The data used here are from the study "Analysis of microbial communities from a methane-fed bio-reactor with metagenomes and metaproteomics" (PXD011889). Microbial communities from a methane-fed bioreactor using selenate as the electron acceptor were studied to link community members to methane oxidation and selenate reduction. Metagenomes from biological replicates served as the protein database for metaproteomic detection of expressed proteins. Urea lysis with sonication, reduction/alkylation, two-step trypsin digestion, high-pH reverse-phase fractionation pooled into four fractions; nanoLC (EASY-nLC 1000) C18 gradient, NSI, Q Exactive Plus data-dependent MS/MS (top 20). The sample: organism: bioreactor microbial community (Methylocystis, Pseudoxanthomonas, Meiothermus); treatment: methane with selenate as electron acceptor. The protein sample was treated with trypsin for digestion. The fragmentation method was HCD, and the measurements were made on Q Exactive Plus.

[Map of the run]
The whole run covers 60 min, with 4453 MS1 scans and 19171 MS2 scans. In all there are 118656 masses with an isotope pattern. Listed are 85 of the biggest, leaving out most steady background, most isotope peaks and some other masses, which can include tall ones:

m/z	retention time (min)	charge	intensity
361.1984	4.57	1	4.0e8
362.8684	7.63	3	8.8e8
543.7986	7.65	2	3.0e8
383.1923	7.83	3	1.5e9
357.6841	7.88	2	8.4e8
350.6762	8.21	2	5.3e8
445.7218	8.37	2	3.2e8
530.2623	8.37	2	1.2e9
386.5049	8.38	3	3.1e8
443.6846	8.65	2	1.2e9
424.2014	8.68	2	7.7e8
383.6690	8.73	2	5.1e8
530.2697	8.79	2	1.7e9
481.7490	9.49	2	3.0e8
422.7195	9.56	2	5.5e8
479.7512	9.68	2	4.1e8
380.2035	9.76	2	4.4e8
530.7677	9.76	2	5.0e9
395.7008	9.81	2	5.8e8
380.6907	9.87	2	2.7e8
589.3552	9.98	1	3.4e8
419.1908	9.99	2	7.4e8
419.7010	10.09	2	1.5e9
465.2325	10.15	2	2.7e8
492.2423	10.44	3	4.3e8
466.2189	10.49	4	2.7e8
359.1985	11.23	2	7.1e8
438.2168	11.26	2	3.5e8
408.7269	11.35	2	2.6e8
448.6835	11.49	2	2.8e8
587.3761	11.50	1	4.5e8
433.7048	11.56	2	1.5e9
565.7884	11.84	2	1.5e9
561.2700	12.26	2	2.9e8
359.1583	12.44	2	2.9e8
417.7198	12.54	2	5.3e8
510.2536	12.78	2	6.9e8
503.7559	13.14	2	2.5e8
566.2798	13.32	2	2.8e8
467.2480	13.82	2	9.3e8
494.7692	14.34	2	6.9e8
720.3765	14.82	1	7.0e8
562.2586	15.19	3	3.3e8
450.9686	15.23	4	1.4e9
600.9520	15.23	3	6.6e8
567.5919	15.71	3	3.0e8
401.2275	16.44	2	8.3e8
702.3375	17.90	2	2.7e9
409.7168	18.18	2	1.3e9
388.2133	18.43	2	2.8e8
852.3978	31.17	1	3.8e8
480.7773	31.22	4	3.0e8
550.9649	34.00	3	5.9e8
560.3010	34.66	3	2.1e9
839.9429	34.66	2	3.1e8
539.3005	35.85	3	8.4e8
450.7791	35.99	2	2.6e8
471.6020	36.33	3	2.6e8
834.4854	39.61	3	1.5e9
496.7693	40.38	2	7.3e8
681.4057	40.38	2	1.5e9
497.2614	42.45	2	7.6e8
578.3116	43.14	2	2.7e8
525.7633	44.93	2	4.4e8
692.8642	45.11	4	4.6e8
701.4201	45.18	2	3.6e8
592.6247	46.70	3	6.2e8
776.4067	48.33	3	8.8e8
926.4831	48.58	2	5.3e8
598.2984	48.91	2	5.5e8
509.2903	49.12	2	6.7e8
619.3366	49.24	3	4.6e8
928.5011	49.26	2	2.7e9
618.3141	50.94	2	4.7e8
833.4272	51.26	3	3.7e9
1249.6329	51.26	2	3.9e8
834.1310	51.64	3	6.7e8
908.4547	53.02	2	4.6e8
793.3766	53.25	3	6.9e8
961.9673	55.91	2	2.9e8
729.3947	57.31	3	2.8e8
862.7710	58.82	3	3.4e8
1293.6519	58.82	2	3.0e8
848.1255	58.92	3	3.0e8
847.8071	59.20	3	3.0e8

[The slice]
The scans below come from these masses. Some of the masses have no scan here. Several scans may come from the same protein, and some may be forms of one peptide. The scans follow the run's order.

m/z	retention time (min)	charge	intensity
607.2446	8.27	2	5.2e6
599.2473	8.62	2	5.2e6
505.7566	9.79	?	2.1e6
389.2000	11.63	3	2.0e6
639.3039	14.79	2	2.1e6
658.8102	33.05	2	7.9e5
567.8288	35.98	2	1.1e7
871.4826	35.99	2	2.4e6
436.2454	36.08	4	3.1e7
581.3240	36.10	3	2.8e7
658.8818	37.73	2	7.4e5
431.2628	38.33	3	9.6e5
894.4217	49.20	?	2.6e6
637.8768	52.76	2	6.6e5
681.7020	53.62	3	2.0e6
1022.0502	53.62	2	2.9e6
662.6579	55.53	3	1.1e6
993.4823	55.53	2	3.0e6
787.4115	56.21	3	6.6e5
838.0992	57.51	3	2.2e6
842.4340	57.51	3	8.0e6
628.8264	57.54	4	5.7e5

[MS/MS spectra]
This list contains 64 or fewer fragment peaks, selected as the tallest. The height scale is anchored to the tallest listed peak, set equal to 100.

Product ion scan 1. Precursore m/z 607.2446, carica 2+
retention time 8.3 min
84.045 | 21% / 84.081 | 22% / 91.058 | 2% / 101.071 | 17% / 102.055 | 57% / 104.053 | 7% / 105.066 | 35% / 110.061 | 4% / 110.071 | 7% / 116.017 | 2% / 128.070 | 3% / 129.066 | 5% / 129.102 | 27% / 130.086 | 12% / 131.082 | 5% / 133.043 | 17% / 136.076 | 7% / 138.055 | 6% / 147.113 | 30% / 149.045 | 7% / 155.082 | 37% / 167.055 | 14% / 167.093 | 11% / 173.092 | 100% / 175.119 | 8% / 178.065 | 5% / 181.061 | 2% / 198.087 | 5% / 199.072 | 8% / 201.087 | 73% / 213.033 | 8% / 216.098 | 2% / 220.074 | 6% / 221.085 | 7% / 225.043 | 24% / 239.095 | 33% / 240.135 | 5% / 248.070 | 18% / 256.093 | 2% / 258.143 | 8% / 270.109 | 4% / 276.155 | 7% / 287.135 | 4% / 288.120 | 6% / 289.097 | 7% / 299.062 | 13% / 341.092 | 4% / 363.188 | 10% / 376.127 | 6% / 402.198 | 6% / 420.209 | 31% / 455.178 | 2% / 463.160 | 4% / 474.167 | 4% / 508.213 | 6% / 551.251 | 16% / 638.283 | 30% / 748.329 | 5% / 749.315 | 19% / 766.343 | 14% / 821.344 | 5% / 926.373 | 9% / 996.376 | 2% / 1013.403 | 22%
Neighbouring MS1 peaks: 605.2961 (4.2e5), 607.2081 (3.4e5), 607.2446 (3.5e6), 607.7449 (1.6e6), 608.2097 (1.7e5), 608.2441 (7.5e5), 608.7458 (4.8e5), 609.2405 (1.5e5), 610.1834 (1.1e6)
Peak labels: y1 (147.113) | y2 (276.155) | y5 (551.251) | y6 (638.283) | y7 (766.343) | y8 (926.373) | y9 (1013.403) | b2 (201.087) | b3 (288.120) | y1-H2O (129.102) | y1-NH3 (130.086) | y2-H2O (258.143) | y7-H2O (748.329) | y7-NH3 (749.315) | y8-NH3²⁺ (455.178) | y9-NH3 (996.376) | b3-H2O (270.109) | a2 (173.092) | int GA (129.066) | int QS-H2O (198.087) | int QS (216.098) | int SC[+57.0215]-CO (220.074) | int SC[+57.0215] (248.070) | int C[+57.0215]Q (289.097) | int SC[+57.0215]Q (376.127) | int SC[+57.0215]QS (463.160) | immonium E-H2O (84.045) | immonium K-NH3 (84.081) | immonium Q (101.071) | immonium E (102.055) | immonium M (104.053) | immonium C(cam) (133.043)
Possible peptides:
1) AESC[+57.0215]QSM[+15.9949]GAEK - high
From: Formate dehydrogenase subunit gamma (fdsG, A0A9W6LQZ7, Methylocystis echinoides)

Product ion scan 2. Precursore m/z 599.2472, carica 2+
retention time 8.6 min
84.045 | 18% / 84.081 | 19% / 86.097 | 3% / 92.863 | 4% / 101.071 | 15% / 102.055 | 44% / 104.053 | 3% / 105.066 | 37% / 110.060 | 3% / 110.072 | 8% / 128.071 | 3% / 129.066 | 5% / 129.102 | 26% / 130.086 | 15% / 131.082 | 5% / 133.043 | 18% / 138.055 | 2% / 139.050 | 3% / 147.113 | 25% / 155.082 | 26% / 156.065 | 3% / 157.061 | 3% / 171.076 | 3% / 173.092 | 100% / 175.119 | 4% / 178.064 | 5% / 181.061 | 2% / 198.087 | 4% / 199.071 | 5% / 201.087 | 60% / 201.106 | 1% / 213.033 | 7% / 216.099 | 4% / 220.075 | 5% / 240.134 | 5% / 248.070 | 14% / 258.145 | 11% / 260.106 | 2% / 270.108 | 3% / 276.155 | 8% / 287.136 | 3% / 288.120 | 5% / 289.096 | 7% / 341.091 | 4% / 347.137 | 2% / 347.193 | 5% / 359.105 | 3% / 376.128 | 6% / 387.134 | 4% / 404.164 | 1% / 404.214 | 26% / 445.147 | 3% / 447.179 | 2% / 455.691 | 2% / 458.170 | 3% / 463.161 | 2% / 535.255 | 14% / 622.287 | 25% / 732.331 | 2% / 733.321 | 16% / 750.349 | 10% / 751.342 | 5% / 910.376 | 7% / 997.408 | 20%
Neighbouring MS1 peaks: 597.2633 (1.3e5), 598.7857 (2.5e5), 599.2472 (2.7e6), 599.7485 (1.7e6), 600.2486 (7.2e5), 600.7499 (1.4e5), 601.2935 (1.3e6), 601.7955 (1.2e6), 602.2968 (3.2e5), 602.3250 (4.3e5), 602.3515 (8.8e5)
Relative to scan 1, the neutral mass is about 15.99 Da lighter. Recurring here: that scan's b2, b3, y1 and y2. Shifted by that mass: that scan's y5 to 535.255, y6 to 622.287, y7 to 750.349, y8 to 910.376, y9 to 997.408.
Peak labels: y1 (147.113) | y2 (276.155) | y3 (347.193) | y4 (404.214) | y5 (535.255) | y6 (622.287) | y7 (750.349) | y8 (910.376) | y8²⁺ (455.691) | y9 (997.408) | b2 (201.087) | b3 (288.120) | y1-H2O (129.102) | y1-NH3 (130.086) | y2-H2O (258.145) | y7-H2O (732.331) | y7-NH3 (733.321) | y8-NH3²⁺ (447.179) | b3-H2O (270.108) | a2 (173.092) | int GA (129.066) | int QS-H2O (198.087) | int QS (216.099) | int SC[+57.0215]-CO (220.075) | int SC[+57.0215] (248.070) | int MGA (260.106) | int C[+57.0215]Q (289.096) | int QSM (347.137) | int SC[+57.0215]Q (376.128) | int SC[+57.0215]QS (463.161) | immonium E-H2O (84.045) | immonium K-NH3 (84.081) | immonium Q (101.071) | immonium E (102.055) | immonium M (104.053) | immonium C(cam) (133.043)
Possible peptides:
1) AESC[+57.0215]QSMGAEK - high
From: Formate dehydrogenase subunit gamma (fdsG, A0A9W6LQZ7, Methylocystis echinoides)

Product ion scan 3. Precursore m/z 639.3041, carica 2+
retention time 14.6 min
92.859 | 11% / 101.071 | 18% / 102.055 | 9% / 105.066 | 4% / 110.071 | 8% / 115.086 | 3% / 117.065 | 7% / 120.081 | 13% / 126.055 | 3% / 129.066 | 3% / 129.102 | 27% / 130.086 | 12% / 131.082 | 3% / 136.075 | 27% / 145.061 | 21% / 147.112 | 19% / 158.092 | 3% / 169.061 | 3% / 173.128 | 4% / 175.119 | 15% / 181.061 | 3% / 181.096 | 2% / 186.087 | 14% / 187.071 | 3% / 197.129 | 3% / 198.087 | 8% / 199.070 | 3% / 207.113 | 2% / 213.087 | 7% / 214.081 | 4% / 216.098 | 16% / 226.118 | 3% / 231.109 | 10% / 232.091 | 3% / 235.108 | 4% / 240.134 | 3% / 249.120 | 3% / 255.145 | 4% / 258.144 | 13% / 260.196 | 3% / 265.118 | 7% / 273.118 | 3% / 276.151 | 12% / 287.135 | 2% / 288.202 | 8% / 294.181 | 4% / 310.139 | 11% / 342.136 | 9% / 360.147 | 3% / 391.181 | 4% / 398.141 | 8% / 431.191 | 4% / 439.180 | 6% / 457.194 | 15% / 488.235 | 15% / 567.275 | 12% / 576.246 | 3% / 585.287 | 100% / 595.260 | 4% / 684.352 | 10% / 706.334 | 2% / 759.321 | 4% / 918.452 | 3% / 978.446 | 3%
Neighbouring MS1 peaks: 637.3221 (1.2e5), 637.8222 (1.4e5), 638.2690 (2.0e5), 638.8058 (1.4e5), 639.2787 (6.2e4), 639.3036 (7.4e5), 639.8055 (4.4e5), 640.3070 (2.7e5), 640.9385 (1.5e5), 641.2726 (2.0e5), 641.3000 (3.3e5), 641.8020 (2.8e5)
Peak labels: y1 (147.112) | y2 (276.151) | y3 (391.181) | y4 (488.235) | y5 (585.287) | y6 (684.352) | y8 (918.452) | y10²⁺ (567.275) | b2 (145.061) | b3 (232.091) | b4 (360.147) | b5 (431.191) | y1-H2O (129.102) | y1-NH3 (130.086) | y2-H2O (258.144) | b3-H2O (214.081) | b4-H2O (342.136) | b6-H2O (576.246) | a2 (117.065) | int VP (197.129) | int SQ-H2O (198.087) | int AY-CO (207.113) | int PD (213.087) | int SQ (216.098) | int AY (235.108) | int GSQ (273.118) | int SQA (287.135) | int VPP (294.181) | int PPD (310.139) | int PPDE (439.180) | immonium Q (101.071) | immonium E (102.055) | immonium Y (136.075)
Possible peptides:
1) SGSQAYVPPDEK - high
From: Peptidase S41 (ctpA, A0A9W6LQM3, Methylocystis echinoides)

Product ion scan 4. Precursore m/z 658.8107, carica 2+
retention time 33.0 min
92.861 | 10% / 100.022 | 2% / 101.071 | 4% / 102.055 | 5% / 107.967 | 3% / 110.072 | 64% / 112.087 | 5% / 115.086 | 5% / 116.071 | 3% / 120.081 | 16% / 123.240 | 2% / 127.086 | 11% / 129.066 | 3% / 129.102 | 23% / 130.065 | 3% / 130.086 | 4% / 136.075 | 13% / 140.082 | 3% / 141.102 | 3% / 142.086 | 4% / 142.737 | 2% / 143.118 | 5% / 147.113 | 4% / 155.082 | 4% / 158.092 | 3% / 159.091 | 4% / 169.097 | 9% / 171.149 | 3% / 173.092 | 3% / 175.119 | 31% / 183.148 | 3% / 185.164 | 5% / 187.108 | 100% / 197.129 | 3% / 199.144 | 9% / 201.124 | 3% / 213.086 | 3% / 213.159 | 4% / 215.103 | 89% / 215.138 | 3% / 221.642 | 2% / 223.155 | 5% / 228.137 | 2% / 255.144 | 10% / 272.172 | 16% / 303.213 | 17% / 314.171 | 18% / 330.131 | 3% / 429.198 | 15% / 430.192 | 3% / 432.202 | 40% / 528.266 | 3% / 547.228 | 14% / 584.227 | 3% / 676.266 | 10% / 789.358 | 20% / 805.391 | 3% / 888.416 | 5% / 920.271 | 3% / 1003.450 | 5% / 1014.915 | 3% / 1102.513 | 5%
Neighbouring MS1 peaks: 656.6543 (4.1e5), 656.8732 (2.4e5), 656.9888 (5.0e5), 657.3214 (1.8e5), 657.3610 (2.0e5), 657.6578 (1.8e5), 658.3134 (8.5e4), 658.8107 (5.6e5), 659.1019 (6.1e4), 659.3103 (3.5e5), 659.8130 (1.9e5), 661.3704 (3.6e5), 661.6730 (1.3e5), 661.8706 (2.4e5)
Peak labels: y1 (175.119) | y2 (272.172) | y3 (432.202) | y4 (547.228) | y5 (676.266) | y6 (789.358) | y7 (888.416) | y8 (1003.450) | y9 (1102.513) | b2 (215.103) | b3 (314.171) | b4 (429.198) | b5 (528.266) | y1-NH3 (158.092) | y2-NH3 (255.144) | a2 (187.108) | int VV-CO (171.149) | int VL-CO (185.164) | int VV (199.144) | int VL (213.159) | immonium E (102.055) | immonium R-NH3 (112.087)
Possible peptides:
1) DVVDVLEN[+0.9840]C[+57.0215]PR - high
From: CoA ester lyase (F7D13_11800, A0ABX6EL79, Methylocystis rosea)

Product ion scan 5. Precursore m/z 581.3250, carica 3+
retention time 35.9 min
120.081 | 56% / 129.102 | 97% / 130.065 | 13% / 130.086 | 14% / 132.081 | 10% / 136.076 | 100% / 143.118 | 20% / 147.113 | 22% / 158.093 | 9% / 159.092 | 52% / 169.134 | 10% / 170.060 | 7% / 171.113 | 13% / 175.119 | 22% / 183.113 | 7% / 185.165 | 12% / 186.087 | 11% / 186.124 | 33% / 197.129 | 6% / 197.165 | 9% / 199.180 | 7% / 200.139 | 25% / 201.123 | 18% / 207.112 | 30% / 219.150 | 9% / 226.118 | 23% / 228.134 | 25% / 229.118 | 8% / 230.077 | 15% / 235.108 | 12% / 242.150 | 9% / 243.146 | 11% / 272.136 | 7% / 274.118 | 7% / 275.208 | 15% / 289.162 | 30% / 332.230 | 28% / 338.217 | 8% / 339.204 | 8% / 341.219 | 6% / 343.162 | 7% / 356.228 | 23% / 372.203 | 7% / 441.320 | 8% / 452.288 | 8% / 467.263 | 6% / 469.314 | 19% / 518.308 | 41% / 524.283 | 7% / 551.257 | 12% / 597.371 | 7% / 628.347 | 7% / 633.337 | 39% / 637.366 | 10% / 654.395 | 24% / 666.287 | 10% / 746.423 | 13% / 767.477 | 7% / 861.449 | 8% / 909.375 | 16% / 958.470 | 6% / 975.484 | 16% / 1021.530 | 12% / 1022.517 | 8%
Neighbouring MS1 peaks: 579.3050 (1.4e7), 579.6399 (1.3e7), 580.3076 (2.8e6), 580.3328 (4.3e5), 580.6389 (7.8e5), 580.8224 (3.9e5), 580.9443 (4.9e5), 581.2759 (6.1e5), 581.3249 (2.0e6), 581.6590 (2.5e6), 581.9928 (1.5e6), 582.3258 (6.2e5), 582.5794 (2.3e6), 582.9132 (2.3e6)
Peak labels: y1 (147.113) | y2 (275.208) | y3 (332.230) | y4 (518.308) | y5 (633.337) | y6 (746.423) | y7 (861.449) | y8 (975.484) | b2 (243.146) | b3 (356.228) | b4 (469.314) | b5 (597.371) | b6 (654.395) | b7 (767.477) | y1-H2O (129.102) | y1-NH3 (130.086) | y8-NH3 (958.470) | b2-NH3 (226.118) | b3-H2O (338.217) | b3-NH3 (339.204) | b4-NH3 (452.288) | b6-NH3 (637.366) | a4 (441.320) | int NII (341.219) | int LND (343.162) | int WGK (372.203) | immonium W (159.092)
Possible peptides:
1) KNIIQGLNDIDWGKK - high
From: CoA ester lyase (F7D13_11800, A0ABX6EL79, Methylocystis rosea)

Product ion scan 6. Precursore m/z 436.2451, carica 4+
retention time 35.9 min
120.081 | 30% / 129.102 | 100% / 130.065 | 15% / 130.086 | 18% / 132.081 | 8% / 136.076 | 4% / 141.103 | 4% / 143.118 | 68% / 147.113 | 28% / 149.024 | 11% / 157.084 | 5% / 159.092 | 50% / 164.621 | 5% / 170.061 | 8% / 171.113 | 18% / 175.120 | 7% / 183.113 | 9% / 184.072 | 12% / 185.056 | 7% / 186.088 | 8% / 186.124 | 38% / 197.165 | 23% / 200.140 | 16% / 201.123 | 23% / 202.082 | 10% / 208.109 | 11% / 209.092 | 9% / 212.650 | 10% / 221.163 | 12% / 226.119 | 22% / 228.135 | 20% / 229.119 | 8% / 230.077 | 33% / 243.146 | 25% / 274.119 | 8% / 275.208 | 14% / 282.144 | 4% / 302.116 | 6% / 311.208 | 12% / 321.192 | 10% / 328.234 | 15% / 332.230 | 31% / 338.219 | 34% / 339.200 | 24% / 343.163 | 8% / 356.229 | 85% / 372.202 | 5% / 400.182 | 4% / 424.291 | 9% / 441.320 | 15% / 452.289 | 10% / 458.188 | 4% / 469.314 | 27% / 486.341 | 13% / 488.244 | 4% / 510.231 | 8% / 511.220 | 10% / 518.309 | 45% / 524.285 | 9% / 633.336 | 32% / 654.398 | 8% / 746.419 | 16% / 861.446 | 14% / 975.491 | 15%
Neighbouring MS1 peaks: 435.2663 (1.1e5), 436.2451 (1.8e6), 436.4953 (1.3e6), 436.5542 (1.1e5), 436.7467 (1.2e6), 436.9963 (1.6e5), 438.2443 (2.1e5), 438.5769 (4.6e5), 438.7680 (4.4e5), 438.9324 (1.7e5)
The same neutral mass as scan 5, in a different charge state and at about the same time. The peaks in common include scan 5's y1, y2, y3, y4, y5, y6, y7 and y8.
Peak labels: y1 (147.113) | y2 (275.208) | y3 (332.230) | y4 (518.309) | y5 (633.336) | y6 (746.419) | y7 (861.446) | y8 (975.491) | y8²⁺ (488.244) | b2 (243.146) | b3 (356.229) | b4 (469.314) | b6 (654.398) | y1-H2O (129.102) | y1-NH3 (130.086) | b2-NH3 (226.119) | b3-H2O (338.219) | b3-NH3 (339.200) | b4-NH3 (452.289) | a3 (328.234) | a4 (441.320) | int GL-CO (143.118) | int GL (171.113) | int QG (186.088) | int GK (186.124) | int NI-CO (200.140) | int DI-CO (201.123) | int ND-CO (202.082) | int NI (228.135) | int DI (229.119) | int ND (230.077) | int DW-CO (274.119) | int DW (302.116) | int LND (343.163) | int WGK (372.202) | int GLND (400.182) | int NDID (458.188) | immonium W (159.092)
Possible peptides:
1) KNIIQGLNDIDWGKK - high
From: CoA ester lyase (F7D13_11800, A0ABX6EL79, Methylocystis rosea)

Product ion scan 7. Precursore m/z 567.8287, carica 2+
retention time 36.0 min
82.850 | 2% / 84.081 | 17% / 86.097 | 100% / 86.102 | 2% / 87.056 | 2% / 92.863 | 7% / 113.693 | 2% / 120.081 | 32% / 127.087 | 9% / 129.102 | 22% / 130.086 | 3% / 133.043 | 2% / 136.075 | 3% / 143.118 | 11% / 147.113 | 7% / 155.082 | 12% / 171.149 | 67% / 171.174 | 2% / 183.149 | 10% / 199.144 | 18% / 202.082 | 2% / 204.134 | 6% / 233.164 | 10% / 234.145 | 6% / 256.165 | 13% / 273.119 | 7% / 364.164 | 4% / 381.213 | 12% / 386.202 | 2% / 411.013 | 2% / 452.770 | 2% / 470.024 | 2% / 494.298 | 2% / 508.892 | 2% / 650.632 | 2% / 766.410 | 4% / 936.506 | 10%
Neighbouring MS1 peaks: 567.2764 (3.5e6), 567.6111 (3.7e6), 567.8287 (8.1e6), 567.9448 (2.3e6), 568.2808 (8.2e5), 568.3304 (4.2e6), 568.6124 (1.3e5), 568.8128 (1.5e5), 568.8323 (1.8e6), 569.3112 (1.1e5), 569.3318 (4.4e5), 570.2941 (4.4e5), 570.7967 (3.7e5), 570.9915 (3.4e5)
Peak labels: y1 (147.113) | y2 (234.145) | y3 (381.213) | y4 (494.298) | y7 (766.410) | y9 (936.506) | b2 (199.144) | b3 (256.165) | y1-H2O (129.102) | y1-NH3 (130.086) | a2 (171.149) | int NS (202.082) | int NSA (273.119) | int INSA (386.202) | immonium K-NH3 (84.081) | immonium L/I (86.097) | immonium N (87.056) | immonium F (120.081)
Possible peptides:
1) VVGINSAIFSK - high
From: Serine protease (LMG27198_35550, A0A9W6GX58, Methylocystis echinoides)

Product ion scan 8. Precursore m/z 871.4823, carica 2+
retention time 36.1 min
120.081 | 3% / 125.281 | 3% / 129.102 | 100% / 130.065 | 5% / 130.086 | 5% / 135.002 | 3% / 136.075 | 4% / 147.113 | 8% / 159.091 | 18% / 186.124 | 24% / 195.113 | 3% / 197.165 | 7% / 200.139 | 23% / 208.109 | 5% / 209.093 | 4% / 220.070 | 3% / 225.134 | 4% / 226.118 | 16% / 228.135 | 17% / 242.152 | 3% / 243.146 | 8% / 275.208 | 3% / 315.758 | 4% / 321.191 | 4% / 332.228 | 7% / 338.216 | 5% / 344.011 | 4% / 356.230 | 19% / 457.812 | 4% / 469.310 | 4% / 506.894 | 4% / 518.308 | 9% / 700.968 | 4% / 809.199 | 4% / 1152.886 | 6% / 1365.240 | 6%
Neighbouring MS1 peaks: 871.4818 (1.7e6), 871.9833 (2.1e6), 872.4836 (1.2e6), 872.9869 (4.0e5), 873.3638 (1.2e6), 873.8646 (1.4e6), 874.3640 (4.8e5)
Same neutral mass as scan 6, in a different charge state and at about the same time. The peaks in common include scan 6's b2, b3, b4, y1, y2, y3 and y4.
Peak labels: y1 (147.113) | y2 (275.208) | y3 (332.228) | y4 (518.308) | b2 (243.146) | b3 (356.230) | b4 (469.310) | y1-H2O (129.102) | y1-NH3 (130.086) | b2-H2O (225.134) | b2-NH3 (226.118) | b3-H2O (338.216) | immonium W (159.091)
Possible peptides:
1) KNIIQGLNDIDWGKK - high
From: CoA ester lyase (F7D13_11800, A0ABX6EL79, Methylocystis rosea)

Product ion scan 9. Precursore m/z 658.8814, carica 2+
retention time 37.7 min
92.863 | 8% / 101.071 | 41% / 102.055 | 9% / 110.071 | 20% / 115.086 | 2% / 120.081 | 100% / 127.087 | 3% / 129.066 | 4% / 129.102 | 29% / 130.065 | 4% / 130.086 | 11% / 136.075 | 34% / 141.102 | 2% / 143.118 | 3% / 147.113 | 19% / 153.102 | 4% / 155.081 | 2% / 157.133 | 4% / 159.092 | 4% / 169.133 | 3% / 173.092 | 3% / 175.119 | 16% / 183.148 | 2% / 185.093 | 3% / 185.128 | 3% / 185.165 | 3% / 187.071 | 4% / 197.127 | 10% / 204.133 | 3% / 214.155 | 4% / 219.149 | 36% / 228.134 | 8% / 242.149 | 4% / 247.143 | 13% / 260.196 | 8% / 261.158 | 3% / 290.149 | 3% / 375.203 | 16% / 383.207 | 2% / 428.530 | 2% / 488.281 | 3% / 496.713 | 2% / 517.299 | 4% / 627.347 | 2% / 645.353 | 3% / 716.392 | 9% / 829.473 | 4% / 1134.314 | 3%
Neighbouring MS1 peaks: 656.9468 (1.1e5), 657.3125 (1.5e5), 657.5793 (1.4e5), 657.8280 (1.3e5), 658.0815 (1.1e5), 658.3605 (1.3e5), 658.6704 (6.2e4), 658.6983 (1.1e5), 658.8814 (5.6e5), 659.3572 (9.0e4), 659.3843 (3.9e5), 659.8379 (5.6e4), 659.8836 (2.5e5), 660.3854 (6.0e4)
Peak labels: y1 (147.113) | y2 (260.196) | y5 (517.299) | y6 (645.353) | y7 (716.392) | y8 (829.473) | b2 (247.143) | b3 (375.203) | b4 (488.281) | y1-H2O (129.102) | y1-NH3 (130.086) | y6-H2O (627.347) | a2 (219.149) | int AG (129.066) | int IA-CO (157.133) | int IA (185.128) | int GE (187.071) | int QL-CO (214.155) | int VQ (228.134) | int QL (242.149) | immonium Q (101.071) | immonium E (102.055) | immonium F (120.081)
Possible peptides:
1) FVQLIAQAGEIK - high
From: Hydroxylamine reductase (hcp_2, A0A9W6GZ97, Methylocystis echinoides)

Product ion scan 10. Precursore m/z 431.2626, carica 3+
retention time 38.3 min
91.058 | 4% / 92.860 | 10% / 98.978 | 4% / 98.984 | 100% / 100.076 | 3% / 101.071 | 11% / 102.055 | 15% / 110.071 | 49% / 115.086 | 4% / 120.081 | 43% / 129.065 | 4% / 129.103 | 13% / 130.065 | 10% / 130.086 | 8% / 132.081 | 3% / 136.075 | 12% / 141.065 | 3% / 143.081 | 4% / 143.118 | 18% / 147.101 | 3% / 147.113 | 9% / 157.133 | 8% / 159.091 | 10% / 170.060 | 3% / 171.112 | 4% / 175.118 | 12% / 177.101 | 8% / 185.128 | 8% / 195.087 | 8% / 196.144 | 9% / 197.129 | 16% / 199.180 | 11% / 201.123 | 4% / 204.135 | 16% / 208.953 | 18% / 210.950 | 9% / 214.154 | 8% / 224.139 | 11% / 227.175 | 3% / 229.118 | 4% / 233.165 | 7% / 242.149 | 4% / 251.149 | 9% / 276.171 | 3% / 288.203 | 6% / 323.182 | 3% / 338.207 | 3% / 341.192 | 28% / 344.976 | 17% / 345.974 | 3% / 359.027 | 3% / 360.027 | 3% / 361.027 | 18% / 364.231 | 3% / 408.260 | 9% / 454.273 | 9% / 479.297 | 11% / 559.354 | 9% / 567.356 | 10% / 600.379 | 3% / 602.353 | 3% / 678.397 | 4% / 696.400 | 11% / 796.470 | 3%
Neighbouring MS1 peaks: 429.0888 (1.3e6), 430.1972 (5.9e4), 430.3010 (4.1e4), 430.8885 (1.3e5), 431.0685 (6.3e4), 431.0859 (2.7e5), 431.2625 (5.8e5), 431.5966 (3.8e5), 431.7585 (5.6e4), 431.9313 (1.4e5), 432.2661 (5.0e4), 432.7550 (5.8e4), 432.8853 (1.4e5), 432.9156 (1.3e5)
Peak labels: y1 (147.113) | y2 (204.135) | y3 (341.192) | y4 (454.273) | y5 (567.356) | y6 (696.400) | b2 (242.149) | y1-H2O (129.103) | y1-NH3 (130.086) | y3-H2O (323.182) | y6-H2O (678.397) | b2-H2O (224.139) | b3-NH3 (338.207) | b4-H2O (408.260) | b5-H2O (479.297) | a1 (101.071) | a2 (214.154) | int LLH (364.231) | immonium E (102.055) | immonium H (110.071)
Possible peptides:
1) QLIAAVELLHGK - high
From: Peptidase S41 (ctpA, A0A9W6LQM3, Methylocystis echinoides)

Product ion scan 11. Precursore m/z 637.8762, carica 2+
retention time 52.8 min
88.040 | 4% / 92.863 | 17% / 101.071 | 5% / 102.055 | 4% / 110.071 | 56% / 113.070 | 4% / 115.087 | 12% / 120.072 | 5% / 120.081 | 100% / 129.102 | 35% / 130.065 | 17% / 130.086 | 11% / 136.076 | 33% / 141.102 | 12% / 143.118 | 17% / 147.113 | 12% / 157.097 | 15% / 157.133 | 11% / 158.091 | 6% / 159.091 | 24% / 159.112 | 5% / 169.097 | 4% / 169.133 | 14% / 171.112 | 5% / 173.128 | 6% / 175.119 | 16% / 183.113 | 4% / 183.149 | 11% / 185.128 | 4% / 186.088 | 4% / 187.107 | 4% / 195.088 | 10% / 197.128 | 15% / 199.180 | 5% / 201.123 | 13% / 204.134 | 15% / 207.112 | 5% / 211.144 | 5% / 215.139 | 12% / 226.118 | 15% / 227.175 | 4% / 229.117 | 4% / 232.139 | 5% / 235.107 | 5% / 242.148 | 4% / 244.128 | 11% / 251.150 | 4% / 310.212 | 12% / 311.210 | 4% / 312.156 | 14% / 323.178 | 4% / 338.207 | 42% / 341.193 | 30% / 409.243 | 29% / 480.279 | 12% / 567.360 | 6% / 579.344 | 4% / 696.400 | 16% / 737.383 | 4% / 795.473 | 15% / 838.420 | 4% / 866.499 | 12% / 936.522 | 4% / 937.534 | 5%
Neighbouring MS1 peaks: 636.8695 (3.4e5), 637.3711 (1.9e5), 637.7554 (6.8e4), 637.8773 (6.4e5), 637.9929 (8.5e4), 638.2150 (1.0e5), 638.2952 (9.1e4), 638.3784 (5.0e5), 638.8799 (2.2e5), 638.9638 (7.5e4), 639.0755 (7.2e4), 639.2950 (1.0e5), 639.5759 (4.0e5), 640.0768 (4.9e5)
Compared with scan 10, this peptide measures about 17.03 Da lighter. The peaks in common include that scan's y1, y2, y3, y5 and y6.
Peak labels: y1 (147.113) | y2 (204.134) | y3 (341.193) | y5 (567.360) | y6 (696.400) | y7 (795.473) | y8 (866.499) | y9 (937.534) | b3 (338.207) | b4 (409.243) | b5 (480.279) | b6 (579.344) | y1-H2O (129.102) | y1-NH3 (130.086) | y2-NH3 (187.107) | b2-H2O (207.112) | a2 (197.128) | a3 (310.212) | int AAV (242.148) | immonium Q (101.071) | immonium E (102.055) | immonium H (110.071)
Possible peptides:
1) [-17.0265]-QLIAAVELLHGK - high
From: Peptidase S41 (ctpA, A0A9W6LQM3, Methylocystis echinoides)

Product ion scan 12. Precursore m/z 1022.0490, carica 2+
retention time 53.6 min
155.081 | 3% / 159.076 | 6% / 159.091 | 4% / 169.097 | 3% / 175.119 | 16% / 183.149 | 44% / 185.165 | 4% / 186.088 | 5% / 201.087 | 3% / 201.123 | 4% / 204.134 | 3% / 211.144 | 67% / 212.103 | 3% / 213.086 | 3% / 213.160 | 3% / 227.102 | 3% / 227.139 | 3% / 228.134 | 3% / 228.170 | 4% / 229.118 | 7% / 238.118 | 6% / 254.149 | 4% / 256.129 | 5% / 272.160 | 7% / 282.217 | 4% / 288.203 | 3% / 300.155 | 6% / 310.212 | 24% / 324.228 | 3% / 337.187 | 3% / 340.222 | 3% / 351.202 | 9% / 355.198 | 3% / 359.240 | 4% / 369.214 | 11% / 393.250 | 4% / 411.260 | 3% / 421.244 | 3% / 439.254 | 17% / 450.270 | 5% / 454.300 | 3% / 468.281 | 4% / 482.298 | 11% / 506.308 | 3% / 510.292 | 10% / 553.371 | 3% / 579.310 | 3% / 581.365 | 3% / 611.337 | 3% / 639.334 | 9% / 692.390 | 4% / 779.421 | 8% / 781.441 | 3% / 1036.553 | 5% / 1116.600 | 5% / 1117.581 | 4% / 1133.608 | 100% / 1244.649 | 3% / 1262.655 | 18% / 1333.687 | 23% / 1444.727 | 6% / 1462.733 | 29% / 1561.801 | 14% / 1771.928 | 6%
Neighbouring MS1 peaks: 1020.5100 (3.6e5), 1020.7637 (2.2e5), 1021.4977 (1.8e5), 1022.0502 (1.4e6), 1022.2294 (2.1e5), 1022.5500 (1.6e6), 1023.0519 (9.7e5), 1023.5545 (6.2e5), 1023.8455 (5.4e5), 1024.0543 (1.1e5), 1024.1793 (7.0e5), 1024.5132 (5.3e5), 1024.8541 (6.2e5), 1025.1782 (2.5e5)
Peak labels: y1 (175.119) | y2 (288.203) | y3 (359.240) | y4 (506.308) | y5 (692.390) | y6 (779.421) | y9 (1036.553) | y10 (1133.608) | y11 (1262.655) | y12 (1333.687) | y13 (1462.733) | y14 (1561.801) | y16 (1771.928) | b2 (159.076) | b3 (272.160) | b4 (369.214) | b5 (482.298) | b6 (581.365) | b8 (781.441) | y11-H2O (1244.649) | y13-H2O (1444.727) | b3-H2O (254.149) | b4-H2O (351.202) | a5 (454.300) | a6 (553.371) | int PG (155.081) | int LP-CO (183.149) | int LV-CO (185.165) | int EA (201.087) | int TV (201.123) | int LP (211.144) | int LV (213.160) | int EP (227.102) | int VE (229.118) | int PGT-H2O (238.118) | int PGT (256.129) | int VEA (300.155) | int PLV (310.212) | int LPL (324.228) | int PGTV (355.198) | int PLVE (439.254) | int PLVEA (510.292) | int PLVEAE (639.334) | immonium W (159.091)
Possible peptides:
1) SALPLVEAEPGTVSWFAIR - high
From: Antibiotic biosynthesis monooxygenase (EHO51_20245, A0A3G8MEF3, Methylocystis rosea)

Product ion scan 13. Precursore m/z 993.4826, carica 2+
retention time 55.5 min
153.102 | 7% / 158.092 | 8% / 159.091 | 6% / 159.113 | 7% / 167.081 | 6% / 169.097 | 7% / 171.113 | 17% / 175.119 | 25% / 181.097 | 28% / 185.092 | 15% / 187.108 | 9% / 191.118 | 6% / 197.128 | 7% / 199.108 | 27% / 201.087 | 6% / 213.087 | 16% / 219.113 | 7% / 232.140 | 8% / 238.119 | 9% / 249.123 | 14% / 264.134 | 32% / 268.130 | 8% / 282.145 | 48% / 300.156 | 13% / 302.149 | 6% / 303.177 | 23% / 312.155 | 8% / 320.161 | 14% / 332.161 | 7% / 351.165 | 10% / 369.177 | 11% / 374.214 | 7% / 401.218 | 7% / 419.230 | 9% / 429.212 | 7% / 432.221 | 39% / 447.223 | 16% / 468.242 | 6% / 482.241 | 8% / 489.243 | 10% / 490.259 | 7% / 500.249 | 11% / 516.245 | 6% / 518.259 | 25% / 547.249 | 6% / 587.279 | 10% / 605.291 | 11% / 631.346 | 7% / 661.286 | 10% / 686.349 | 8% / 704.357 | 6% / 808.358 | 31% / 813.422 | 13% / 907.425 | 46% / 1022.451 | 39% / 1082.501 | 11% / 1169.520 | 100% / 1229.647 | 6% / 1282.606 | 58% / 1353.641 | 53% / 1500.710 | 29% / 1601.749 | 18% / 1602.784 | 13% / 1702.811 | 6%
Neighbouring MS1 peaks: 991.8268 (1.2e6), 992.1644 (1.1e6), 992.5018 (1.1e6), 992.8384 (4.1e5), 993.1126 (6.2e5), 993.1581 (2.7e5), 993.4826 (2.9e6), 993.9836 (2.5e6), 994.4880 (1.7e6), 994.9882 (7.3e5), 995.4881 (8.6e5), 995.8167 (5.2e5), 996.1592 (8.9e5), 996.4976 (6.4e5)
Peak labels: y1 (175.119) | y2 (232.140) | y3 (303.177) | y4 (432.221) | y5 (547.249) | y6 (661.286) | y7 (808.358) | y8 (907.425) | y9 (1022.451) | y10 (1169.520) | y11 (1282.606) | y12 (1353.641) | y13 (1500.710) | y14 (1601.749) | y15 (1702.811) | b2 (187.108) | b7 (704.357) | y1-NH3 (158.092) | b2-H2O (169.097) | b5-H2O (468.242) | b7-H2O (686.349) | a2 (159.113) | int SP-H2O (167.081) | int PT-CO (171.113) | int PT-H2O (181.097) | int SP (185.092) | int FA-CO (191.118) | int PT (199.108) | int EA (201.087) | int FA (219.113) | int TF (249.123) | int PTT-H2O (282.145) | int PTT (300.156) | int TFA-H2O (302.149) | int TFA (320.161) | int PTTF (447.223) | int PTTFA (518.259) | int PTTFAI (631.346)
Possible peptides:
1) VSPTTFAIFDVFNDEAGR - high
From: Antibiotic biosynthesis monooxygenase (EHO51_20245, A0A3G8MEF3, Methylocystis rosea)

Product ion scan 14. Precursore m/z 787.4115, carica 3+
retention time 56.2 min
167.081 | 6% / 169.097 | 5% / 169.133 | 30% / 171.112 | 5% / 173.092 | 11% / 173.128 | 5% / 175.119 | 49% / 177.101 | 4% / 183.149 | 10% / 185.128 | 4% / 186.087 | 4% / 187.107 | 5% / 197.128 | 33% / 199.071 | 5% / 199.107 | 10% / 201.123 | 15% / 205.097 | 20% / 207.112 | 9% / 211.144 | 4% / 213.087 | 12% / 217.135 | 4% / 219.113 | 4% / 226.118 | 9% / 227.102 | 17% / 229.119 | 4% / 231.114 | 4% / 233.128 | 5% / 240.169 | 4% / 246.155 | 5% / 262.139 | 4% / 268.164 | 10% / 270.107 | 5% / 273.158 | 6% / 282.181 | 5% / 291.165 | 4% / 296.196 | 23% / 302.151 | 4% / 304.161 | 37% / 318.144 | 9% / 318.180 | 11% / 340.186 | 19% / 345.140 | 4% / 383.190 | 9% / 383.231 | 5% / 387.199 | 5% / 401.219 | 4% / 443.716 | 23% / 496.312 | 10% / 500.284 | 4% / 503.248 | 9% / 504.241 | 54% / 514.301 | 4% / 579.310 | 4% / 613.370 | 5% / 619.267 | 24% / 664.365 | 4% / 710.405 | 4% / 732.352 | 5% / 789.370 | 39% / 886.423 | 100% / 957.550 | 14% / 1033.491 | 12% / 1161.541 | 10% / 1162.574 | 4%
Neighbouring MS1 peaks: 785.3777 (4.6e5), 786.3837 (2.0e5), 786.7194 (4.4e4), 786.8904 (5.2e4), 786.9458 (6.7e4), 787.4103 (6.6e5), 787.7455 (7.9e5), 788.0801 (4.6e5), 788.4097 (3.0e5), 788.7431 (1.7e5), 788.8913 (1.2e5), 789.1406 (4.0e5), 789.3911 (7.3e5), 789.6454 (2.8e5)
Peak labels: y1 (175.119) | y2 (304.161) | y4 (504.241) | y5 (619.267) | y6 (732.352) | y7 (789.370) | y8 (886.423) | y8²⁺ (443.716) | y9 (1033.491) | y11 (1161.541) | b2 (205.097) | b3 (318.180) | b5 (514.301) | b6 (613.370) | a2 (177.101) | int VS-H2O (169.097) | int PV-CO (169.133) | int GL (171.112) | int TA (173.092) | int SL-CO (173.128) | int LP-CO (183.149) | int VS (187.107) | int PV (197.128) | int SL (201.123) | int LP (211.144) | int AF (219.113) | int ID (229.119) | int GLP (268.164) | int PVV (296.196) | int FPG (302.151) | int DTAG (345.140) | int PGID (383.190) | int PVVSL (496.312)
Possible peptides:
1) FGLPVVSLVDTAGAFPGIDAEER - high
From: Acetyl-coenzyme A carboxylase carboxyl transferase subunit alpha (accA, A0ABX6EEH4, Methylocystis rosea)

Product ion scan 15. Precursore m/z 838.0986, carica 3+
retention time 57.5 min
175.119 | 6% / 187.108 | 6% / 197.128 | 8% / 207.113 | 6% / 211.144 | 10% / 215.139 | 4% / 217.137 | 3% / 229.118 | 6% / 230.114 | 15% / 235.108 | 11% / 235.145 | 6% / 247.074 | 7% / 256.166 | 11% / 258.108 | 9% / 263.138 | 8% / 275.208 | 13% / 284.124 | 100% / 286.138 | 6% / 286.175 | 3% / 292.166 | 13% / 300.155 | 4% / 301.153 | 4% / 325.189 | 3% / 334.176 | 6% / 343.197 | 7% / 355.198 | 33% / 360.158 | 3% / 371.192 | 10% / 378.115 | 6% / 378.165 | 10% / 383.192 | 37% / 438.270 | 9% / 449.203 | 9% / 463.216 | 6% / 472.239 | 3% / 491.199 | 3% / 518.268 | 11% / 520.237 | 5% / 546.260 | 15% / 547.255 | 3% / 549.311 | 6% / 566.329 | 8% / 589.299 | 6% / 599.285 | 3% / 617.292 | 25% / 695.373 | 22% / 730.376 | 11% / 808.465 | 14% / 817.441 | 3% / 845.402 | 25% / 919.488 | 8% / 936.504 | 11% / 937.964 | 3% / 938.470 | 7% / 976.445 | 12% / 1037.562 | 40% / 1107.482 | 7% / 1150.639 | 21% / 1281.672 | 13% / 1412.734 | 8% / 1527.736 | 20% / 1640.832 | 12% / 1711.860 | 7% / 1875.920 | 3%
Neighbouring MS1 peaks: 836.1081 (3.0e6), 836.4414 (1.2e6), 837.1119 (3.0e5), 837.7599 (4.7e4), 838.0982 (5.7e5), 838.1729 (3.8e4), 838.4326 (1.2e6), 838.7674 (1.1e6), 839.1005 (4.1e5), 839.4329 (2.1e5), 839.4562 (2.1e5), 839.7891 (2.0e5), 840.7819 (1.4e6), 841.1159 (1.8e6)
Peak labels: y2 (275.208) | y3 (438.270) | y4 (566.329) | y5 (695.373) | y6 (808.465) | y7 (936.504) | y8 (1037.562) | y9 (1150.639) | y10 (1281.672) | y11 (1412.734) | y12 (1527.736) | y13 (1640.832) | y14 (1711.860) | y15²⁺ (937.964) | b3 (256.166) | y4-NH3 (549.311) | y7-NH3 (919.488) | int PAD (284.124) | int ADV (286.138) | int AID (300.155) | int GVPA (325.189) | int VYA (334.176) | int ITQ (343.197) | int IDM (360.158) | int QIE (371.192) | int DMM (378.115) | int DVY (378.165) | int VPAD (383.192) | int ADVY (449.203) | int YAID (463.216) | int TQIE (472.239) | int IDMM (491.199) | int PADVYA (617.292) | y15²⁺ M+1 (938.470)
Possible peptides:
1) VGVPADVYAIDMMITQIEQYKK - high
From: CoA ester lyase (F7D13_11800, A0ABX6EL79, Methylocystis rosea)

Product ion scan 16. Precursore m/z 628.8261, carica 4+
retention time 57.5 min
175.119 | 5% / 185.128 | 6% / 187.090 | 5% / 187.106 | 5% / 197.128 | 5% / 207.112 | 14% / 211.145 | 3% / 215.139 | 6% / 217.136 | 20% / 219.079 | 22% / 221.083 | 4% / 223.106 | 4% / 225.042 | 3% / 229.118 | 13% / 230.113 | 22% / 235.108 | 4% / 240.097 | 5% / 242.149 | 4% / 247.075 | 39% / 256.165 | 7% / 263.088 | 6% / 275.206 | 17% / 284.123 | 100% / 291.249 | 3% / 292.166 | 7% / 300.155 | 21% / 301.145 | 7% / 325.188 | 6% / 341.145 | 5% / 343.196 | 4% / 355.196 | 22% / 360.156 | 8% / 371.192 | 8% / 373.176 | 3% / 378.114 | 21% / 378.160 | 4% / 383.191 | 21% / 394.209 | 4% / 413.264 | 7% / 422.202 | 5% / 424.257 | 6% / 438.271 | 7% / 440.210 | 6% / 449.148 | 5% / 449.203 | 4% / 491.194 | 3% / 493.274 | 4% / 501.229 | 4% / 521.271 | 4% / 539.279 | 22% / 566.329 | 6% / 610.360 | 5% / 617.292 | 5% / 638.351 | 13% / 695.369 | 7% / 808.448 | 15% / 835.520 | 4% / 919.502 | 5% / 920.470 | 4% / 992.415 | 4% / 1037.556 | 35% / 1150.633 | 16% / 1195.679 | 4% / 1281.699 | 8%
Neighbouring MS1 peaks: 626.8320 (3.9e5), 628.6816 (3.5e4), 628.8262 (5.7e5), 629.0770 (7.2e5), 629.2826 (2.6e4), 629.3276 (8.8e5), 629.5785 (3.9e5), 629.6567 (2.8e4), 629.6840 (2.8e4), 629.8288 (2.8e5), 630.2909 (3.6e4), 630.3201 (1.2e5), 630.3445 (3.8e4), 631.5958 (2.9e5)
The same neutral mass as scan 15, in a different charge state and at about the same time. Recurring here: that scan's y2, y3, y4, y5, y6, y8, y9 and y10.
Peak labels: y2 (275.206) | y3 (438.271) | y4 (566.329) | y5 (695.369) | y6 (808.448) | y8 (1037.556) | y9 (1150.633) | y10 (1281.699) | b3 (256.165) | b5 (424.257) | b6 (539.279) | b7 (638.351) | y7-NH3 (919.502) | b6-H2O (521.271) | int PAD (284.123) | int AID (300.155) | int GVPA (325.188) | int ITQ (343.196) | int IDM (360.156) | int QIE (371.192) | int DMM (378.114) | int VPAD (383.191) | int ADVY (449.203) | int IDMM (491.194) | int PADVYA (617.292)
Possible peptides:
1) VGVPADVYAIDMMITQIEQYKK - high
From: CoA ester lyase (F7D13_11800, A0ABX6EL79, Methylocystis rosea)

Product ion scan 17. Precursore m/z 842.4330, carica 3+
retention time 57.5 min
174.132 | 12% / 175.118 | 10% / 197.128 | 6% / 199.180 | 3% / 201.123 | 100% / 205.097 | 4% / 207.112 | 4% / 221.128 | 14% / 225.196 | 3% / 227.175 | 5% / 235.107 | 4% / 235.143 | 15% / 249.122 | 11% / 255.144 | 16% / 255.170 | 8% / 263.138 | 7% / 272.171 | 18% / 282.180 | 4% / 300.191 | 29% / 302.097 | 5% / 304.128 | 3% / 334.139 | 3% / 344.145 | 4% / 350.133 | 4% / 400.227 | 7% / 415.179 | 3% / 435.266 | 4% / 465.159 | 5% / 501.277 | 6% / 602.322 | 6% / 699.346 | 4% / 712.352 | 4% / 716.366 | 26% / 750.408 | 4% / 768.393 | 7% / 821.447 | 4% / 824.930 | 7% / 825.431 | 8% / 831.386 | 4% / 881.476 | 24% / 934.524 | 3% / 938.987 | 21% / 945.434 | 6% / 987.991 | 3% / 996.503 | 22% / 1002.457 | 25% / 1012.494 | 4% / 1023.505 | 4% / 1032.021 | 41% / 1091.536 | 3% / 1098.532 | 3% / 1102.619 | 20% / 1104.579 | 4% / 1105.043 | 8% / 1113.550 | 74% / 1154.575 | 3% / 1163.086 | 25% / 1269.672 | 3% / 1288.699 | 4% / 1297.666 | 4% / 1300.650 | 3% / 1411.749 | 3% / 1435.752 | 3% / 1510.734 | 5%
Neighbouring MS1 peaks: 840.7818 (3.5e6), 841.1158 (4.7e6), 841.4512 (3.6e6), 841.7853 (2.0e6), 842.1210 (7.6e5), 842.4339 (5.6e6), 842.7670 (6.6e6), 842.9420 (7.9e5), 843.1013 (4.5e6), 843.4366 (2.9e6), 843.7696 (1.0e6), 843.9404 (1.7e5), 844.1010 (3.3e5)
Peak labels: none made
Possible peptides: not identified

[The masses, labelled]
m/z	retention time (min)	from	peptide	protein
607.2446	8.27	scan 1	AESC[+57.0215]QSM[+15.9949]GAEK	fdsG
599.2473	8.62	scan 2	AESC[+57.0215]QSMGAEK	fdsG
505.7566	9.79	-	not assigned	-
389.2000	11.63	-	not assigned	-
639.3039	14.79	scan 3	SGSQAYVPPDEK	ctpA
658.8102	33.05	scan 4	DVVDVLEN[+0.9840]C[+57.0215]PR	CoA ester lyase (A0ABX6EL79)
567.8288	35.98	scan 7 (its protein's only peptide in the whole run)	VVGINSAIFSK	Serine protease (A0A9W6GX58) (rests on one peptide)
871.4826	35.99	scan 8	KNIIQGLNDIDWGKK	CoA ester lyase (A0ABX6EL79)
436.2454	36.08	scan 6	KNIIQGLNDIDWGKK	CoA ester lyase (A0ABX6EL79)
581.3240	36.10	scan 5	KNIIQGLNDIDWGKK	CoA ester lyase (A0ABX6EL79)
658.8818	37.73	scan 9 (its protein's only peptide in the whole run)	FVQLIAQAGEIK	Hydroxylamine reductase (A0A9W6GZ97) (rests on one peptide)
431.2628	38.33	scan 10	QLIAAVELLHGK	ctpA
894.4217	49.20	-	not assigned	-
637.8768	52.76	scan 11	[-17.0265]-QLIAAVELLHGK	ctpA
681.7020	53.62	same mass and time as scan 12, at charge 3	SALPLVEAEPGTVSWFAIR	Antibiotic biosynthesis monooxygenase (A0A3G8MEF3)
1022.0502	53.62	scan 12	SALPLVEAEPGTVSWFAIR	Antibiotic biosynthesis monooxygenase (A0A3G8MEF3)
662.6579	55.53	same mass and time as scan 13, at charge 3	VSPTTFAIFDVFNDEAGR	Antibiotic biosynthesis monooxygenase (A0A3G8MEF3)
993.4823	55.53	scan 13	VSPTTFAIFDVFNDEAGR	Antibiotic biosynthesis monooxygenase (A0A3G8MEF3)
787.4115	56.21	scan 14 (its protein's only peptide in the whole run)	FGLPVVSLVDTAGAFPGIDAEER	accA (rests on one peptide)
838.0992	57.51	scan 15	VGVPADVYAIDMMITQIEQYKK	CoA ester lyase (A0ABX6EL79)
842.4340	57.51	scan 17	not assigned	-
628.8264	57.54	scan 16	VGVPADVYAIDMMITQIEQYKK	CoA ester lyase (A0ABX6EL79)

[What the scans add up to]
- Scans 3, 10 and 11: 2 peptides of Peptidase S41 (ctpA, A0A9W6LQM3, Methylocystis echinoides). These scans cover residues 402-413 and 417-428 of its 453 residues.
- Scans 4, 5, 6, 8, 15 and 16: 3 peptides of CoA ester lyase (F7D13_11800, A0ABX6EL79, Methylocystis rosea). These scans cover residues 57-71, 88-98 and 107-128 of its 323 residues.
- Scans 12 and 13: 2 peptides of Antibiotic biosynthesis monooxygenase (EHO51_20245, A0A3G8MEF3, Methylocystis rosea). These scans cover residues 26-62 of its 99 residues.